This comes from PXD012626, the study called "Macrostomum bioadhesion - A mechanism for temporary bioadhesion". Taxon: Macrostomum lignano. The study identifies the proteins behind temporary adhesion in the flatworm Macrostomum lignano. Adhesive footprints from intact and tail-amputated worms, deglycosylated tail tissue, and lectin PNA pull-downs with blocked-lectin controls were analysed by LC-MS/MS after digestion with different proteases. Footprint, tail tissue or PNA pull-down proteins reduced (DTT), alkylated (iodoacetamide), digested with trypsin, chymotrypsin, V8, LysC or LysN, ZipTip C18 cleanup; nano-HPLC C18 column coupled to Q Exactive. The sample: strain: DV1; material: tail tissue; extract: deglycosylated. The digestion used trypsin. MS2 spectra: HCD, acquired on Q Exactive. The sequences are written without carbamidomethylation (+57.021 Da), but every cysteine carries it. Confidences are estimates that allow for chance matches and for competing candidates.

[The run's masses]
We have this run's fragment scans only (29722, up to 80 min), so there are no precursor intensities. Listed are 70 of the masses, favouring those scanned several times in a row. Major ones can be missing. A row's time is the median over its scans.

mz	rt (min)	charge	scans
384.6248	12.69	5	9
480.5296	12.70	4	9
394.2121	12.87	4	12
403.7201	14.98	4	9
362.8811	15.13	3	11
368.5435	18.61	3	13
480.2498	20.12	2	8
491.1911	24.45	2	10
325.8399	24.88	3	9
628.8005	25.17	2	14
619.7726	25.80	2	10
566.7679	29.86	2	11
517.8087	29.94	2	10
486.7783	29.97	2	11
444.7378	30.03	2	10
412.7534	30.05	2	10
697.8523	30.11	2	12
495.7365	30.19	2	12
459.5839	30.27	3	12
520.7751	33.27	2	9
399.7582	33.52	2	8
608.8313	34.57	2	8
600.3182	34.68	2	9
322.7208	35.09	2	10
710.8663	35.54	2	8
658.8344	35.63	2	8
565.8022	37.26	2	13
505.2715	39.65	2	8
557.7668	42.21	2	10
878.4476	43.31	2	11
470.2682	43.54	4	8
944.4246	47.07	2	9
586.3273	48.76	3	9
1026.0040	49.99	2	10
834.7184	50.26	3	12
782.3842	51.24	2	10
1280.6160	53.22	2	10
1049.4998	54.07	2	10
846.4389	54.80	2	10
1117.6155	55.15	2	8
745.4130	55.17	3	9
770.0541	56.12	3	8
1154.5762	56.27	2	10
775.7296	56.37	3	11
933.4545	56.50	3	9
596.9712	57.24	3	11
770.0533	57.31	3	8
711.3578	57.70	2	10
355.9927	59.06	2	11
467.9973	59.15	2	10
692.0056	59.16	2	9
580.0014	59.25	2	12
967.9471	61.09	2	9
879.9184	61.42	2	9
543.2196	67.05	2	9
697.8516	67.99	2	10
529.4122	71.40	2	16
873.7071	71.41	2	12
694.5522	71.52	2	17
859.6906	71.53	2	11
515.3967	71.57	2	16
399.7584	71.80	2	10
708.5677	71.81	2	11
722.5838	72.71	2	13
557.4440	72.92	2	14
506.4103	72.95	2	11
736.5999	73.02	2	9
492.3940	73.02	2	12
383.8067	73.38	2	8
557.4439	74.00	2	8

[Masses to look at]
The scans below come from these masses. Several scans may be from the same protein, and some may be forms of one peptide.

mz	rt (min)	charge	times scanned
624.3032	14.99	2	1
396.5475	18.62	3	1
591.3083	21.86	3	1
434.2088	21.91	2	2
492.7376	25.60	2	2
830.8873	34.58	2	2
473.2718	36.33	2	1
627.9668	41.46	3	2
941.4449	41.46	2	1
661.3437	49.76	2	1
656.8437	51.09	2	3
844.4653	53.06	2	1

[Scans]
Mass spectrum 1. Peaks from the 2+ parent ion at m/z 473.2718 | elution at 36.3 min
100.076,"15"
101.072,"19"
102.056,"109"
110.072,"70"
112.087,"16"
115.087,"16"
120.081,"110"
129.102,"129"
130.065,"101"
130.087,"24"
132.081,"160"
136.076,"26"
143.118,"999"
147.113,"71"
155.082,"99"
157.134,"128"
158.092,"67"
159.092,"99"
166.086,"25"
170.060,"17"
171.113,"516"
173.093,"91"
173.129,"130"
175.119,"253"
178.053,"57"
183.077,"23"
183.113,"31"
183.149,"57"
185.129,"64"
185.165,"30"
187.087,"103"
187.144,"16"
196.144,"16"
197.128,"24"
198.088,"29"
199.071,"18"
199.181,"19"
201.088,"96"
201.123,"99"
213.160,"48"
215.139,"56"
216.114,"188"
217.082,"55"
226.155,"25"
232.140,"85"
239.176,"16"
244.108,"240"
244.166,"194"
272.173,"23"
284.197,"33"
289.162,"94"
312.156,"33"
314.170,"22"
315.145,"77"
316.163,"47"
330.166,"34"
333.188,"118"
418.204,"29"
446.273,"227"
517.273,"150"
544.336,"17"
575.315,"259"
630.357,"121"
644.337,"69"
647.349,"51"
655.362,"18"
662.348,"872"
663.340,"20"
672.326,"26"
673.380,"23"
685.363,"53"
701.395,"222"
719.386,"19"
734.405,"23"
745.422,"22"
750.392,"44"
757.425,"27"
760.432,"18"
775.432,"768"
First choice: AVLSELTGR
Confidence: confident, 99%
Interpreted peaks: 143.12 (a2) | 662.35 (y6) | 775.43 (y7) | 171.11 (b2) | 575.32 (y5) | 175.12 (y1) | 446.27 (y4) | 173.13 (internal LS-CO) | 333.19 (y3) | 102.06 (immonium E) | 201.12 (internal LS) | 232.14 (y2) | 644.34 (y6-H2O) | 158.09 (y1-NH3) | 215.14 (internal LT) | 217.08 (internal SE) | 213.16 (internal VL) | 316.16 (y3-NH3) | 330.17 (internal LSE) | 312.16 (internal LSE-H2O) | 284.20 (b3) | 183.11 (internal LS-H2O) | 185.17 (internal VL-CO) | 757.43 (y7-H2O) | 197.13 (internal LT-H2O) | 199.07 (internal SE-H2O) | 187.14 (internal LT-CO) | 112.09 (immonium R-NH3)

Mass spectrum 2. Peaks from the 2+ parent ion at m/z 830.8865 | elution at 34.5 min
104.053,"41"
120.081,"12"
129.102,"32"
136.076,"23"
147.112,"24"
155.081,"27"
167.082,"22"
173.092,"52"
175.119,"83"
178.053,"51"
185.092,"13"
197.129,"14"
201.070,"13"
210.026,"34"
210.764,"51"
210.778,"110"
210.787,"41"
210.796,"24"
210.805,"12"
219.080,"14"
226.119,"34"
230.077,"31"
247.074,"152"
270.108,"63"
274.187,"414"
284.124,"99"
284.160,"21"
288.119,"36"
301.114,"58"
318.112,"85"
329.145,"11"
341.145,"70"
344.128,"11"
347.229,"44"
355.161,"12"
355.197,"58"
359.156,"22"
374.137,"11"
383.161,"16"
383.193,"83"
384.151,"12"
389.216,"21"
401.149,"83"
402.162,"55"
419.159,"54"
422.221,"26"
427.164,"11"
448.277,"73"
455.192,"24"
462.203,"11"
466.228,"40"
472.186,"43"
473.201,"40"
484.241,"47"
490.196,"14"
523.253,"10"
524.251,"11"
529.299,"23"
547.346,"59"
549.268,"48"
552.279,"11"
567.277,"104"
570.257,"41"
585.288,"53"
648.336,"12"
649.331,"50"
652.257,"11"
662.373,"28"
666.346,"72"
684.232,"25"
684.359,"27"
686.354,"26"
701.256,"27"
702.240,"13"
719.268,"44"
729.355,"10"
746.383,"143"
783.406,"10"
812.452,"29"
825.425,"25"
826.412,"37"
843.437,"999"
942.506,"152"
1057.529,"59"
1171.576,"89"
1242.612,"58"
First choice: MDATANDVPPPYDVR
Confidence: confident, 99%
Interpreted peaks: 843.44 (y7) | 274.19 (y2) | 247.07 (b2) | 942.51 (y8) | 746.38 (y6) | 1171.58 (y10) | 318.11 (b3) | 401.15 (b4-H2O) | 175.12 (y1) | 270.11 (internal DAT-H2O) | 1057.53 (y9) | 301.11 (internal AND) | 1242.61 (y11) | 402.16 (internal TAND) | 419.16 (b4) | 173.09 (internal AT) | 649.33 (y5) | 719.27 (b7) | 472.19 (b5-H2O) | 104.05 (immonium M) | 570.26 (internal PPPYD) | 473.20 (internal PPYD) | 826.41 (y7-NH3) | 288.12 (internal DAT) | 230.08 (internal ND) | 701.26 (b7-H2O) | 155.08 (internal AT-H2O) | 422.22 (y7 2+) | 825.43 (y7-H2O) | 136.08 (immonium Y) | 359.16 (internal DATA) | 389.22 (y3) | 219.08 (a2) | 197.13 (internal VP) | 490.20 (b5) | 702.24 (b7-NH3) | 329.15 (internal NDV) | 552.28 (y4) | 462.20 (a5) | 729.36 (y6-NH3)

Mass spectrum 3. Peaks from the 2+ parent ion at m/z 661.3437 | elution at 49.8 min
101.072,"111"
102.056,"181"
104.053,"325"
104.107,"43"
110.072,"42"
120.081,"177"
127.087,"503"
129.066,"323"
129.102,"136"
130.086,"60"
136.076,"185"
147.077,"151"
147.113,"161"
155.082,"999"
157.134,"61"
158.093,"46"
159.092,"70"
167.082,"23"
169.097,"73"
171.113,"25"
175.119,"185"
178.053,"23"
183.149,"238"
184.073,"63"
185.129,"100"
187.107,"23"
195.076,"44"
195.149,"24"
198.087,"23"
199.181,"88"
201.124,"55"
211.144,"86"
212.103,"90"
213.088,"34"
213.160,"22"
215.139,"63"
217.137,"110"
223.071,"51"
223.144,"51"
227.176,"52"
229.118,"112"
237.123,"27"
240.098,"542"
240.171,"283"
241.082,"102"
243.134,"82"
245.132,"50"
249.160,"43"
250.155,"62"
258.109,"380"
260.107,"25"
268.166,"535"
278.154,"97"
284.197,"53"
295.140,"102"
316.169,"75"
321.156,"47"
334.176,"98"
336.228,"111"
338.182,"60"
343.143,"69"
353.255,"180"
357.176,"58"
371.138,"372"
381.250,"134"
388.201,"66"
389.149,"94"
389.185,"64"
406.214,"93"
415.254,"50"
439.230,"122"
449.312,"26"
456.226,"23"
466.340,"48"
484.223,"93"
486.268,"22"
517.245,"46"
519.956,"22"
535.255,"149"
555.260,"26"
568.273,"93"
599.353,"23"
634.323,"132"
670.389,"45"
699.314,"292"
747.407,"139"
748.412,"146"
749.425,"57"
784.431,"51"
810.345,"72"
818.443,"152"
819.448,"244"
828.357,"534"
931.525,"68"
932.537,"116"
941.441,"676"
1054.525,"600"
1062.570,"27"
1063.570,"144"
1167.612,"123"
First choice: GPILLEMETYR
Confidence: confident, 99%
Interpreted peaks: 155.08 (b2) | 941.44 (y7) | 1054.53 (y8) | 268.17 (b3) | 828.36 (y6) | 127.09 (a2) | 104.05 (immonium M) | 699.31 (y5) | 240.17 (a3) | 183.15 (internal PI-CO) | 175.12 (y1) | 136.08 (immonium Y) | 102.06 (immonium E) | 353.26 (a4) | 381.25 (b4) | 1167.61 (y9) | 439.23 (y3) | 568.27 (y4) | 199.18 (internal IL-CO) | 211.14 (internal PI) | 243.13 (internal LE) | 810.35 (y6-H2O) | 215.14 (internal LE-CO) | 250.16 (b3-H2O) | 338.18 (y2) | 227.18 (internal IL) | 321.16 (y2-NH3) | 158.09 (y1-NH3)

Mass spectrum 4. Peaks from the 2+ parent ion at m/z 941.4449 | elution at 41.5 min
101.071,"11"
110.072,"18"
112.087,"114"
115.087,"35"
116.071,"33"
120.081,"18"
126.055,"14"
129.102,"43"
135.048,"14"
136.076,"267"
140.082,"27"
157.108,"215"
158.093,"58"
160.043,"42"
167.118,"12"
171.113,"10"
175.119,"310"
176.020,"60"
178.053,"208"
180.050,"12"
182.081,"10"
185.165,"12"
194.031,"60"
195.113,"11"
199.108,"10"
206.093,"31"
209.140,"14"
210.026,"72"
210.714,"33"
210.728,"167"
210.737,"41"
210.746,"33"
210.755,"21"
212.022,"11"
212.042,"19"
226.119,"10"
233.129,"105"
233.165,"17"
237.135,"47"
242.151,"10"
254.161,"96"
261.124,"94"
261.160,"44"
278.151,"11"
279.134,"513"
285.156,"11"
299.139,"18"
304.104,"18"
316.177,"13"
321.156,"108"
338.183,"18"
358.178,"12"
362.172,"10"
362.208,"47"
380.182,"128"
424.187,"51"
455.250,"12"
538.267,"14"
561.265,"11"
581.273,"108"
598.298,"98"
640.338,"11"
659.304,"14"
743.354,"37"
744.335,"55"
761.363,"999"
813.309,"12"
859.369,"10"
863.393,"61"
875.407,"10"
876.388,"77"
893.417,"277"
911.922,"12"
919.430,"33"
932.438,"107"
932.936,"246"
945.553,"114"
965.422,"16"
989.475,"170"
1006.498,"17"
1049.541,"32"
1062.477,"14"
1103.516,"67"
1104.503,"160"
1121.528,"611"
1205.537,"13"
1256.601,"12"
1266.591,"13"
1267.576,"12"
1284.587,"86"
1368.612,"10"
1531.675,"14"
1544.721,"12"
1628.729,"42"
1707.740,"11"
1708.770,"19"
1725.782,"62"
First choice: RPPYYTDLDYPYYR
Confidence: confident, 99%
Interpreted peaks: 761.36 (y5) | 1121.53 (b9) | 175.12 (y1) | 893.42 (b7) | 136.08 (immonium Y) | 932.94 (p-NH3 2+) | 157.11 (y1-H2O) | 989.48 (y7) | 1104.50 (y8) | 112.09 (immonium R-NH3) | 321.16 (y2-NH3) | 581.27 (y4-NH3) | 932.44 (p-H2O 2+) | 233.13 (internal PY-CO) | 598.30 (y4) | 254.16 (b2) | 261.12 (internal PY) | 1284.59 (b10) | 876.39 (y6) | 1103.52 (b9-H2O) | 1725.78 (y13) | 863.39 (y13 2+) | 158.09 (y1-NH3) | 744.34 (y5-NH3) | 424.19 (internal PYY) | 237.14 (b2-NH3) | 1628.73 (y12) | 1708.77 (y13-NH3) | 338.18 (y2) | 1006.50 (b8) | 1531.68 (y11) | 1266.59 (b10-H2O) | 1544.72 (b12) | 1267.58 (b10-NH3) | 167.12 (internal PP-CO) | 1256.60 (a10) | 358.18 (internal PPY) | 195.11 (internal PP) | 561.27 (b9 2+) | 859.37 (y6-NH3) | 1368.61 (y10) | 875.41 (b7-H2O)

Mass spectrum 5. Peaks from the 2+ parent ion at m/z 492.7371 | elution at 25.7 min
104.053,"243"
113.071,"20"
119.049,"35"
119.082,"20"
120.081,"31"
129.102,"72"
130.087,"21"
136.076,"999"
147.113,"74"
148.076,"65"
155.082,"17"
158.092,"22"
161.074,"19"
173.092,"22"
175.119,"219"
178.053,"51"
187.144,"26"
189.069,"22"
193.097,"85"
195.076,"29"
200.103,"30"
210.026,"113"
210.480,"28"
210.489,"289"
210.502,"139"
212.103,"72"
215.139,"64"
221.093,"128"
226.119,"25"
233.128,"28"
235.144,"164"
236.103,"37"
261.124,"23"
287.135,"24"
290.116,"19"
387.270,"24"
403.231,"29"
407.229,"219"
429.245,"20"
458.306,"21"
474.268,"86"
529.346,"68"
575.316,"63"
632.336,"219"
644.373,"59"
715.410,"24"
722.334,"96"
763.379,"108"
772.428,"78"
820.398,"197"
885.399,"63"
First choice: YGMGTAVER isolated at M+1
Confidence: confident, 99%
Interpreted peaks: 136.08 (immonium Y) | 104.05 (immonium M) | 632.34 (y6) | 175.12 (y1) | 820.40 (y8) | 221.09 (b2) | 763.38 (y7) | 474.27 (y4) | 193.10 (a2) | 575.32 (y5) | 403.23 (y3) | 287.14 (y2-NH3) | 173.09 (internal TA) | 158.09 (y1-NH3) | 189.07 (internal GM) | 161.07 (internal GM-CO) | 290.12 (internal MGT) | 155.08 (internal TA-H2O)

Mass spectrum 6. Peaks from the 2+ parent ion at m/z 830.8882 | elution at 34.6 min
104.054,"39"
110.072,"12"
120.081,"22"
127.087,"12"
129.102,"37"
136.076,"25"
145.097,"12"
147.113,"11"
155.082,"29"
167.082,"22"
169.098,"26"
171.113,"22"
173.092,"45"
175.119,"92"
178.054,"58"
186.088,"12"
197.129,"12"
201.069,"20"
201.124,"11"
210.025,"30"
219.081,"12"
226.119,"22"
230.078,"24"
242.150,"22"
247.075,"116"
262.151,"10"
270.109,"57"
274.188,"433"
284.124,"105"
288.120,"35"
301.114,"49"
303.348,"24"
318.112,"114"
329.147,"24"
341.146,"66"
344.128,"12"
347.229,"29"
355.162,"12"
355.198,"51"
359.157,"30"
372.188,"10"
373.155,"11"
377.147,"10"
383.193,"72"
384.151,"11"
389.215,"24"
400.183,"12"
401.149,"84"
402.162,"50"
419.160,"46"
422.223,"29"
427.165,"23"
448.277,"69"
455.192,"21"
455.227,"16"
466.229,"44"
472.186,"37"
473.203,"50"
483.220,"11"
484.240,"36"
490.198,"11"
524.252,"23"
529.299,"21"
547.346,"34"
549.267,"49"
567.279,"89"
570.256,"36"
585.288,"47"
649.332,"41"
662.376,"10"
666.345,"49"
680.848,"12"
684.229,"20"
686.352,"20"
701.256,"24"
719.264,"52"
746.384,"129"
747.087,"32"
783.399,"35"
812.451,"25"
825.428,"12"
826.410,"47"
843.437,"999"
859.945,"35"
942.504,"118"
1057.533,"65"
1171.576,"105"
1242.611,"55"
The same precursor as scan 2 and at about the same time. Recurring here: that scan's y5, y6, y7, y7 2+, y8, y9, y10 and y11.
First choice: MDATANDVPPPYDVR
Confidence: confident, 99%
Interpreted peaks: 843.44 (y7) | 274.19 (y2) | 746.38 (y6) | 942.50 (y8) | 247.08 (b2) | 318.11 (b3) | 1171.58 (y10) | 175.12 (y1) | 401.15 (b4-H2O) | 1057.53 (y9) | 270.11 (internal DAT-H2O) | 1242.61 (y11) | 719.26 (b7) | 402.16 (internal TAND) | 473.20 (internal PPYD) | 301.11 (internal AND) | 826.41 (y7-NH3) | 419.16 (b4) | 173.09 (internal AT) | 649.33 (y5) | 104.05 (immonium M) | 472.19 (b5-H2O) | 570.26 (internal PPPYD) | 288.12 (internal DAT) | 359.16 (internal DATA) | 155.08 (internal AT-H2O) | 422.22 (y7 2+) | 136.08 (immonium Y) | 701.26 (b7-H2O) | 389.22 (y3) | 230.08 (internal ND) | 329.15 (internal NDV) | 455.23 (internal PPPY) | 145.10 (internal AT-CO) | 219.08 (a2) | 400.18 (internal ANDV) | 825.43 (y7-H2O) | 197.13 (internal VP) | 186.09 (internal AN) | 490.20 (b5) | 372.19 (y3-NH3)

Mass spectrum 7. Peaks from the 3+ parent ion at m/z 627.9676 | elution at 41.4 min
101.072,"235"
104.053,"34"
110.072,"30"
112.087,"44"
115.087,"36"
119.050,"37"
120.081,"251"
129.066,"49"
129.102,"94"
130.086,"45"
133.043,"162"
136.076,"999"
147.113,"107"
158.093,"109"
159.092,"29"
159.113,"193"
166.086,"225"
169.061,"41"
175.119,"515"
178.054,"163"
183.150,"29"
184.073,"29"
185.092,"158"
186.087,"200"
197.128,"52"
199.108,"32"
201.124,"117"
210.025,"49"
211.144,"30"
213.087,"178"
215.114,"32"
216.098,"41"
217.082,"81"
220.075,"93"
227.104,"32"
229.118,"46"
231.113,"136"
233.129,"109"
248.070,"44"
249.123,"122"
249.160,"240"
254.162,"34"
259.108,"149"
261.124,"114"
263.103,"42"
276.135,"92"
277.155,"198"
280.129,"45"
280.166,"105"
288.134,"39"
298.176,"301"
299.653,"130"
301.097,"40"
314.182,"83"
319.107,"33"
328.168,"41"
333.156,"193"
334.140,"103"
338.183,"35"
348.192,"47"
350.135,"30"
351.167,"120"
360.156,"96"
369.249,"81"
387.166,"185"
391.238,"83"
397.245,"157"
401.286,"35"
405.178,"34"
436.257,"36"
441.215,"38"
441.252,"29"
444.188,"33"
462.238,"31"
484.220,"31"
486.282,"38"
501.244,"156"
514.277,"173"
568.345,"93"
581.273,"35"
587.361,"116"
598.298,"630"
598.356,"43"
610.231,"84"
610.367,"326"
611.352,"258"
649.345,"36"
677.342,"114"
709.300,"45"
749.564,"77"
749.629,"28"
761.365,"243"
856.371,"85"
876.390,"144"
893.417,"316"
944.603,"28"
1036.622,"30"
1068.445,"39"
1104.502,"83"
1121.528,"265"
Same neutral mass as scan 4, in a different charge state and at about the same time. Recurring here: that scan's b7, b9, y1, y2, y4, y5, y6 and y8.
First choice: RPPYYTDLDYPYYR
Confidence: confident, 99%
Interpreted peaks: 136.08 (immonium Y) | 598.30 (y4) | 175.12 (y1) | 893.42 (b7) | 1121.53 (b9) | 761.37 (y5) | 514.28 (b4) | 501.24 (y3) | 876.39 (y6) | 299.65 (y4 2+) | 677.34 (b5) | 158.09 (y1-NH3) | 1104.50 (y8) | 112.09 (immonium R-NH3) | 486.28 (a4) | 649.35 (a5) | 338.18 (y2) | 581.27 (y4-NH3) | 254.16 (b2) | 484.22 (y3-NH3)

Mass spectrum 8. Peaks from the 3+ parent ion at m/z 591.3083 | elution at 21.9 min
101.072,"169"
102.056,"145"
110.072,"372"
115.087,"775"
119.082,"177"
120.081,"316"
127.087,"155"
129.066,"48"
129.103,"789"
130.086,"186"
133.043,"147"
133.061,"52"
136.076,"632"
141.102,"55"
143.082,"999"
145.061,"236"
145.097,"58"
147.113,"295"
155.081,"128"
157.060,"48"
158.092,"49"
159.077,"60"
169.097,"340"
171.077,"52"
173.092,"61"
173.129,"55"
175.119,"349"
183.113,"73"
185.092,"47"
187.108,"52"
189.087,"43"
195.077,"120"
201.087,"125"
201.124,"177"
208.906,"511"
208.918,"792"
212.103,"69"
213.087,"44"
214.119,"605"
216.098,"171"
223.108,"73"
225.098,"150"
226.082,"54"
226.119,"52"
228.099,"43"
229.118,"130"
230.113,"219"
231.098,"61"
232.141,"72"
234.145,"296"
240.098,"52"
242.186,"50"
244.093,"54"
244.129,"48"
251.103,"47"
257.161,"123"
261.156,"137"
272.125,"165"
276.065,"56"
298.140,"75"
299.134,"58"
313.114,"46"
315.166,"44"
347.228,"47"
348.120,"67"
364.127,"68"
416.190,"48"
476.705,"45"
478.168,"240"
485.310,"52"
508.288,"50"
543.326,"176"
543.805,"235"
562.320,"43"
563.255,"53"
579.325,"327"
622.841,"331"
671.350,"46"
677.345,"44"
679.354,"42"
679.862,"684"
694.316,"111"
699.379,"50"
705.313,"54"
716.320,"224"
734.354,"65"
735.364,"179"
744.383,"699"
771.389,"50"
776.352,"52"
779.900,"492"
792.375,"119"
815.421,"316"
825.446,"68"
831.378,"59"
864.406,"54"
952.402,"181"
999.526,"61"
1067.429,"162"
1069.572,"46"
First choice: AAAAENSAAASSARPLASR
Confidence: confident, 99%
Interpreted peaks: 143.08 (b2) | 115.09 (a2) | 744.38 (y15 2+) | 679.86 (y14 2+) | 214.12 (b3) | 779.90 (y16 2+) | 175.12 (y1) | 622.84 (y13 2+) | 579.33 (y12 2+) | 815.42 (y17 2+) | 543.81 (y11 2+) | 230.11 (internal SAA) | 543.33 (y5) | 272.13 (internal AAE) | 102.06 (immonium E) | 212.10 (internal SAA-H2O) | 771.39 (y16-NH3 2+) | 508.29 (y10 2+) | 158.09 (y1-NH3) | 671.35 (y14-NH3 2+) | 1069.57 (y11-NH3)

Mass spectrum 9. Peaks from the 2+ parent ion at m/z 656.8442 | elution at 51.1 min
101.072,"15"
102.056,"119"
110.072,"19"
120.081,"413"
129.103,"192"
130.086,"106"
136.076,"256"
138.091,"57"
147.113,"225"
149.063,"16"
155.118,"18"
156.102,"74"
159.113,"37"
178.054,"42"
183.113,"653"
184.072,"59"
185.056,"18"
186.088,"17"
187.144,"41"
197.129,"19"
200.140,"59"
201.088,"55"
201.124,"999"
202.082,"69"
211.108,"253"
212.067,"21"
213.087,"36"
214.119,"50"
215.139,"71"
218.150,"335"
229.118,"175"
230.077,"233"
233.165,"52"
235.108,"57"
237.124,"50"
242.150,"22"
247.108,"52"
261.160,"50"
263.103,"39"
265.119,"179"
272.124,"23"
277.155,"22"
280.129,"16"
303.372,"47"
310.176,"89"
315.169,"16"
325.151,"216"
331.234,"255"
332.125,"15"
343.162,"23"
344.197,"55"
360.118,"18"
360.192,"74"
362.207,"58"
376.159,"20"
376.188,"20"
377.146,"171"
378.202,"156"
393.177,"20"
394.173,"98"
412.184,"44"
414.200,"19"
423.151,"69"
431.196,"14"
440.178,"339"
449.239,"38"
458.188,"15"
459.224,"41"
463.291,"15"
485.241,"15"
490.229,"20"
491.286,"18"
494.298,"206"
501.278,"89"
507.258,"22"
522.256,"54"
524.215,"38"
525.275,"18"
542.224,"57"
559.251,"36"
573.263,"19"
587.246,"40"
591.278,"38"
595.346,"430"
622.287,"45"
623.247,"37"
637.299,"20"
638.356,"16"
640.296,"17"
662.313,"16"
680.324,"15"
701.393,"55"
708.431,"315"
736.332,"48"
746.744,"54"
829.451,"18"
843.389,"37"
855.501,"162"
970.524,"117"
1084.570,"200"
First choice: EVNDFITYLAK
Confidence: confident, 99%
Interpreted peaks: 201.12 (a2) | 595.35 (y5) | 120.08 (immonium F) | 440.18 (b4-H2O) | 218.15 (y2) | 708.43 (y6) | 136.08 (immonium Y) | 331.23 (y3) | 211.11 (b2-H2O) | 230.08 (internal ND) | 147.11 (y1) | 325.15 (b3-H2O) | 494.30 (y4) | 1084.57 (y9) | 129.10 (y1-H2O) | 265.12 (internal TY) | 229.12 (b2) | 377.15 (internal NDF) | 855.50 (y7) | 378.20 (internal ITY) | 102.06 (a1) | 970.52 (y8) | 130.09 (y1-NH3) | 360.19 (internal ITY-H2O) | 215.14 (internal IT) | 202.08 (internal ND-CO) | 200.14 (y2-H2O) | 362.21 (internal FIT) | 235.11 (internal DF-CO) | 344.20 (internal FIT-H2O) | 247.11 (internal TY-H2O) | 233.17 (internal FI-CO) | 214.12 (internal VN) | 237.12 (internal TY-CO) | 261.16 (internal FI) | 187.14 (internal IT-CO) | 587.25 (b5-H2O) | 263.10 (internal DF) | 449.24 (internal TYLA) | 343.16 (b3) | 277.16 (internal YL) | 376.19 (internal DFI) | 490.23 (internal NDFI) | 197.13 (internal IT-H2O) | 491.29 (internal ITYL) | 525.28 (internal FITY) | 315.17 (a3) | 458.19 (b4)

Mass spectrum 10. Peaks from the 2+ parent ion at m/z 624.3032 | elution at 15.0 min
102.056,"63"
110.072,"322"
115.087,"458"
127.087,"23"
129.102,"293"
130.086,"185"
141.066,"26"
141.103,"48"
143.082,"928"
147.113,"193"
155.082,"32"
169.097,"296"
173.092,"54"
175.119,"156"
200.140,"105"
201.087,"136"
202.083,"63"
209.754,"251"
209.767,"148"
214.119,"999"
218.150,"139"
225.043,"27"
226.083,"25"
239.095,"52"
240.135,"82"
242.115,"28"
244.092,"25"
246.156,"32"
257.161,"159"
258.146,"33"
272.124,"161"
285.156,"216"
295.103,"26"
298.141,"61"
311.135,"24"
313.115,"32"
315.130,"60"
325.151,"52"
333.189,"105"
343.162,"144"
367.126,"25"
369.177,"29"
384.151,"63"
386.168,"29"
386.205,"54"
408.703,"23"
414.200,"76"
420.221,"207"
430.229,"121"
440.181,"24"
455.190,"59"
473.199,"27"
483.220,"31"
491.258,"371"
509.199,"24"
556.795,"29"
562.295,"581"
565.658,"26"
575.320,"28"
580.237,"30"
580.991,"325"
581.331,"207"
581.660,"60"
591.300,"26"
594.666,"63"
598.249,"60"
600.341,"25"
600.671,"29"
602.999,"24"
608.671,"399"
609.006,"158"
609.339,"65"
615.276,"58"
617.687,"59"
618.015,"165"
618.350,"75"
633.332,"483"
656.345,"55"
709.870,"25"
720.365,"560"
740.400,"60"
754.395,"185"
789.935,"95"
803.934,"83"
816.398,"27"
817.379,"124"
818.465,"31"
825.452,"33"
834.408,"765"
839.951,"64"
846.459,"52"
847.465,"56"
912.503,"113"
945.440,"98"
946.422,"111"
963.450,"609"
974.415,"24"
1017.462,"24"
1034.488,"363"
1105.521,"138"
Against scan 8, the neutral mass is about 524.31 Da lighter. The peaks in common include that scan's b2, b3 and y1.
First choice: AAAAENSAAASSAR
Confidence: confident, 99%
Interpreted peaks: 214.12 (b3) | 143.08 (b2) | 834.41 (y9) | 963.45 (y10) | 562.30 (y6) | 720.37 (y8) | 633.33 (y7) | 115.09 (a2) | 491.26 (y5) | 1034.49 (y11) | 285.16 (b4) | 420.22 (y4) | 272.12 (internal AAE) | 257.16 (a4) | 175.12 (y1) | 343.16 (internal AAAE) | 1105.52 (y12) | 201.09 (internal AE) | 817.38 (y9-NH3) | 946.42 (y10-NH3) | 333.19 (y3) | 945.44 (y10-H2O) | 414.20 (b5) | 202.08 (internal NS) | 102.06 (immonium E) | 315.13 (internal AEN) | 598.25 (b7-NH3) | 615.28 (b7) | 173.09 (internal AE-CO) | 386.21 (a5) | 246.16 (y2) | 386.17 (internal AAEN) | 816.40 (y9-H2O) | 244.09 (internal EN) | 226.08 (internal EN-H2O) | 1017.46 (y11-NH3) | 408.70 (y9-H2O 2+)

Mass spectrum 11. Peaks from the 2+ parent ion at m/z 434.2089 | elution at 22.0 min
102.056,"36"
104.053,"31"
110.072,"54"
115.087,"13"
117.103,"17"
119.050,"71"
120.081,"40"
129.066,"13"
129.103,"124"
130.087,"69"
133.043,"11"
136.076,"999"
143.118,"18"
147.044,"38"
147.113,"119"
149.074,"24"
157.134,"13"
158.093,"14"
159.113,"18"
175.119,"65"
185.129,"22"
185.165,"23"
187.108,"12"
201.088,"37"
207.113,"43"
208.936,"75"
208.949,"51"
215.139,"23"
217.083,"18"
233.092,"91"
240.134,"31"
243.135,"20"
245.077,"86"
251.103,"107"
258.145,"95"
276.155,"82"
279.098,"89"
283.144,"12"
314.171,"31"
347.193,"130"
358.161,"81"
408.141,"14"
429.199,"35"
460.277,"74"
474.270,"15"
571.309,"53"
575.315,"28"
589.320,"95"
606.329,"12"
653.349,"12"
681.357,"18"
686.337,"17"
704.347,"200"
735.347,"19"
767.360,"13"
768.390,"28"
First choice: YDELAEK
Confidence: confident, 99%
Interpreted peaks: 136.08 (immonium Y) | 704.35 (y6) | 347.19 (y3) | 129.10 (y1-H2O) | 147.11 (y1) | 251.10 (a2) | 258.15 (y2-H2O) | 589.32 (y5) | 279.10 (b2) | 245.08 (internal DE) | 276.16 (y2) | 358.16 (internal DEL) | 460.28 (y4) | 130.09 (y1-NH3) | 571.31 (y5-H2O) | 201.09 (internal AE) | 102.06 (immonium E) | 429.20 (internal DELA) | 314.17 (internal ELA) | 215.14 (internal EL-CO) | 185.13 (internal LA) | 243.14 (internal EL) | 217.08 (internal DE-CO) | 686.34 (y6-H2O) | 408.14 (b3) | 157.13 (internal LA-CO)

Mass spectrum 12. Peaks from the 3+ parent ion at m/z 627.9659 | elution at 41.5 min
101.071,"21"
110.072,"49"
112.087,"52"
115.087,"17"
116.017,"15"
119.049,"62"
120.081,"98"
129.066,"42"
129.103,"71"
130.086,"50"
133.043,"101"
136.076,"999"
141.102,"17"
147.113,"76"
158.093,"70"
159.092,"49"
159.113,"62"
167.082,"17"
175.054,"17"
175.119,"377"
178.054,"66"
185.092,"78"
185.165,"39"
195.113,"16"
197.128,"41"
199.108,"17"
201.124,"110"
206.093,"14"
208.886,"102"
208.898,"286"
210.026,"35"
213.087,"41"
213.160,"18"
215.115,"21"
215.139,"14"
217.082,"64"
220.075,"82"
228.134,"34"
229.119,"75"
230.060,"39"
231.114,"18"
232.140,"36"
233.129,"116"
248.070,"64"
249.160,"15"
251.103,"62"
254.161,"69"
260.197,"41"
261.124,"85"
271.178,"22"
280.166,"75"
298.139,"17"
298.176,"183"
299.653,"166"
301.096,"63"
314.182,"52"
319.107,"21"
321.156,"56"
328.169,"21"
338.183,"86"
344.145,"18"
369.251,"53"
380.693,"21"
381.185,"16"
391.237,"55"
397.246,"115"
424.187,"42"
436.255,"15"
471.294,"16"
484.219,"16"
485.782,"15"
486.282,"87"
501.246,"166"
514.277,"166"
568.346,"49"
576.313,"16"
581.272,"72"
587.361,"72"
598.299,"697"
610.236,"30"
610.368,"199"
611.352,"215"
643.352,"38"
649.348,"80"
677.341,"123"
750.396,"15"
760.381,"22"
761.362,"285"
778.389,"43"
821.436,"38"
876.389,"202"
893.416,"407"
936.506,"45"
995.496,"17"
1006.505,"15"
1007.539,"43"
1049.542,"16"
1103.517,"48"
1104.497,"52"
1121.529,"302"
The same neutral mass as scan 4, at another charge and at about the same time. Recurring here: scan 4's b8, b9, y1, y2, y4, y5, y6 and y8.
First choice: RPPYYTDLDYPYYR
Confidence: confident, 99%
Interpreted peaks: 136.08 (immonium Y) | 598.30 (y4) | 893.42 (b7) | 175.12 (y1) | 1121.53 (b9) | 761.36 (y5) | 876.39 (y6) | 501.25 (y3) | 299.65 (y4 2+) | 514.28 (b4) | 677.34 (b5) | 233.13 (internal PY-CO) | 201.12 (internal DL-CO) | 486.28 (a4) | 338.18 (y2) | 261.12 (internal PY) | 649.35 (a5) | 229.12 (internal DL) | 581.27 (y4-NH3) | 158.09 (y1-NH3) | 254.16 (b2) | 217.08 (internal TD) | 321.16 (y2-NH3) | 112.09 (immonium R-NH3) | 1104.50 (y8) | 1103.52 (b9-H2O) | 778.39 (b6) | 424.19 (internal PYY) | 760.38 (b6-H2O) | 380.69 (b6-H2O 2+) | 344.15 (internal DLD) | 484.22 (y3-NH3) | 195.11 (internal PP) | 381.19 (y5 2+) | 1006.51 (b8) | 750.40 (a6)

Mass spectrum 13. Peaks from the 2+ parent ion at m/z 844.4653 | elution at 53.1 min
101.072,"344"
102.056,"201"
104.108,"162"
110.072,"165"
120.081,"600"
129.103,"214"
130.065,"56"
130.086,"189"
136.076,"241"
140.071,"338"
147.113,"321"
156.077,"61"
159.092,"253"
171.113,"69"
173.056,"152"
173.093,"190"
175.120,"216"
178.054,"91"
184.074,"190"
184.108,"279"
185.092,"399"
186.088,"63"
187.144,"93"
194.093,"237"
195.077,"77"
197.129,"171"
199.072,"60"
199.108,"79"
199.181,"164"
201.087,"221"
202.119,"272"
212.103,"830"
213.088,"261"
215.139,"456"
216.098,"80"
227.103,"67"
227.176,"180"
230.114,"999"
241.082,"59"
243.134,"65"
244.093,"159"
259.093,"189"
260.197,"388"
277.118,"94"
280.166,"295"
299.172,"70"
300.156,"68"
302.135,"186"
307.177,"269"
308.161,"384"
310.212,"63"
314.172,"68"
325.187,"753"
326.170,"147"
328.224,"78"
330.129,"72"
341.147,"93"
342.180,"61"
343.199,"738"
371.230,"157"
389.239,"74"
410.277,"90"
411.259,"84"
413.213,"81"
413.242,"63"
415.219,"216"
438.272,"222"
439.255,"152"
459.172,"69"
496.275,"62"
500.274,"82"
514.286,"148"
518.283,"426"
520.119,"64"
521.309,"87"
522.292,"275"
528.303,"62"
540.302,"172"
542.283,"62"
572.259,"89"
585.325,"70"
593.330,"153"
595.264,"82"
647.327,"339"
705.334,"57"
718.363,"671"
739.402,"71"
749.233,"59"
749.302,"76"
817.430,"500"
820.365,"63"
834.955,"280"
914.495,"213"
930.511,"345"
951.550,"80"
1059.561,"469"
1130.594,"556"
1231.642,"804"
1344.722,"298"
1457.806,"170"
First choice: QTLLTAELVAEEELK isolated at M+1
Confidence: confident, 99%
Interpreted peaks: 230.11 (b2) | 212.10 (b2-H2O) | 1231.64 (y11) | 325.19 (b3-H2O) | 343.20 (b3) | 718.36 (y6) | 1130.59 (y10) | 817.43 (y7) | 1059.56 (y9) | 215.14 (internal TL) | 518.28 (y4) | 260.20 (y2) | 930.51 (y8) | 101.07 (a1) | 647.33 (y5) | 147.11 (y1) | 1344.72 (y12) | 834.96 (p-H2O 2+) | 202.12 (a2) | 213.09 (b2-NH3) | 438.27 (b4-H2O) | 201.09 (internal AE) | 415.22 (internal LTAE) | 129.10 (y1-H2O) | 102.06 (immonium E) | 173.09 (internal TA) | 259.09 (internal EE) | 130.09 (y1-NH3) | 302.14 (internal TAE) | 227.18 (internal LL) | 540.30 (b5-NH3) | 197.13 (internal TL-H2O) | 1457.81 (y13) | 199.18 (internal LL-CO) | 371.23 (y3-H2O) | 439.26 (b4-NH3) | 326.17 (b3-NH3) | 187.14 (internal TL-CO) | 500.27 (y4-H2O) | 951.55 (b9-H2O) | 328.22 (internal TLL) | 389.24 (y3) | 330.13 (internal AEE) | 739.40 (b7-H2O) | 459.17 (internal AEEE) | 171.11 (internal VA) | 314.17 (internal AEL) | 300.16 (internal VAE) | 243.13 (internal EL) | 413.24 (internal AELV) | 310.21 (internal TLL-H2O) | 241.08 (internal EE-H2O)

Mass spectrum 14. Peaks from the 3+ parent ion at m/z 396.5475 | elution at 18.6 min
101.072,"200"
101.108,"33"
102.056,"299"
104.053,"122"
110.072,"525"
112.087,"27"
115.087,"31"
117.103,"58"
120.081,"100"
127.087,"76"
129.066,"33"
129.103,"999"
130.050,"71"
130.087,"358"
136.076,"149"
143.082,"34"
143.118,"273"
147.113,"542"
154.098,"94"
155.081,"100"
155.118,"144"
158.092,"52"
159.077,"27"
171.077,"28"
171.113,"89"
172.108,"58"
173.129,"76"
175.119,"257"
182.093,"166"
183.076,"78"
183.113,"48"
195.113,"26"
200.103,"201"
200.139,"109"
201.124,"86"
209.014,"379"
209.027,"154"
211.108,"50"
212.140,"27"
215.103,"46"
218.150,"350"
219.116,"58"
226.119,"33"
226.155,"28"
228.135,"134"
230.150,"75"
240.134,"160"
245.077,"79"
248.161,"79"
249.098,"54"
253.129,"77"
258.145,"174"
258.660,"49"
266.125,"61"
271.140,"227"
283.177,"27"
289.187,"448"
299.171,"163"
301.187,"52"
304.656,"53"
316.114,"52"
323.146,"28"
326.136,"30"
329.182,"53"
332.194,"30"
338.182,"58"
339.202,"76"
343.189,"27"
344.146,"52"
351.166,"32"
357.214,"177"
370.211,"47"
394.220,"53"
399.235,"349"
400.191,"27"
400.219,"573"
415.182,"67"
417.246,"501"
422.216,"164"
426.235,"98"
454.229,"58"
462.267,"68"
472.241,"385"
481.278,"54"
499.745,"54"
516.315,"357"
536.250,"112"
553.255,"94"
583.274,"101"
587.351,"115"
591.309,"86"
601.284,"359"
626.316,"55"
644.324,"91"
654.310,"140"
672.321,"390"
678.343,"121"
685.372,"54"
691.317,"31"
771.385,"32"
First choice: KEVDEAVQAAK
Confidence: confident, 99%
Interpreted peaks: 129.10 (y1-H2O) | 400.22 (y4-NH3) | 147.11 (y1) | 417.25 (y4) | 289.19 (y3) | 672.32 (b6) | 472.24 (b4) | 601.28 (b5) | 130.09 (y1-NH3) | 516.32 (y5) | 218.15 (y2) | 399.24 (y4-H2O) | 102.06 (immonium E) | 271.14 (internal QAA) | 101.07 (immonium Q) | 357.21 (b3) | 258.15 (b2) | 299.17 (internal AVQ) | 240.13 (b2-H2O) | 654.31 (b6-H2O) | 587.35 (y6) | 200.14 (y2-H2O) | 583.27 (b5-H2O) | 644.32 (a6) | 201.12 (y2-NH3) | 339.20 (b3-H2O) | 230.15 (a2) | 415.18 (internal VDEA) | 454.23 (b4-H2O) | 316.11 (internal DEA) | 344.15 (internal EVD) | 258.66 (y5 2+) | 370.21 (internal AVQA) | 101.11 (a1) | 771.39 (b7) | 326.14 (internal EVD-H2O)

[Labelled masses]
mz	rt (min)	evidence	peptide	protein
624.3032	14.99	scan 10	AAAAENSAAASSAR	Uncharacterized protein (A0A267GSD9)
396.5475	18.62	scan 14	KEVDEAVQAAK	Pyruvate dehydrogenase E1 component subunit alpha (A0A1I8HX36)
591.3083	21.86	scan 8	AAAAENSAAASSARPLASR	Uncharacterized protein (A0A267GSD9)
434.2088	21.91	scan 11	YDELAEK	Uncharacterized protein (A0A267GML3)
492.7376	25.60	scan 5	YGMGTAVER isolated at M+1	Pyruvate dehydrogenase E1 component subunit alpha (A0A1I8HX36)
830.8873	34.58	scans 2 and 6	MDATANDVPPPYDVR	Uncharacterized protein (A0A267GML3)
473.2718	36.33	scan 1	AVLSELTGR	Pyruvate dehydrogenase E1 component subunit alpha (A0A1I8HX36)
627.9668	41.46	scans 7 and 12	RPPYYTDLDYPYYR	Uncharacterized protein (A0A267GSD9)
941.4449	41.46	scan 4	RPPYYTDLDYPYYR	Uncharacterized protein (A0A267GSD9)
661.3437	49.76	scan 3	GPILLEMETYR	Pyruvate dehydrogenase E1 component subunit alpha (A0A1I8HX36)
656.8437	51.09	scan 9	EVNDFITYLAK	Uncharacterized protein (A0A267GML3)
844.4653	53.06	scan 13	QTLLTAELVAEEELK isolated at M+1	Pyruvate dehydrogenase E1 component subunit alpha (A0A1I8HX36)

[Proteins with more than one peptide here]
- Scans 1, 3, 5, 13 and 14: 5 peptides of Pyruvate dehydrogenase E1 component subunit alpha (A0A1I8HX36). These scans cover residues 309-317, 403-411, 454-464, 498-512 and 520-530 of its 568 residues.
- Scans 2, 6, 9 and 11: 3 peptides of Uncharacterized protein (BOX15_Mlig005470g1, A0A267GML3). These scans cover residues 404-410, 422-436 and 460-470 of its 490 residues.
- Scans 4, 7, 8, 10 and 12: 3 peptides of Uncharacterized protein (BOX15_Mlig024599g1, A0A267GSD9). These scans cover residues 73-86 and 151-169 of its 215 residues.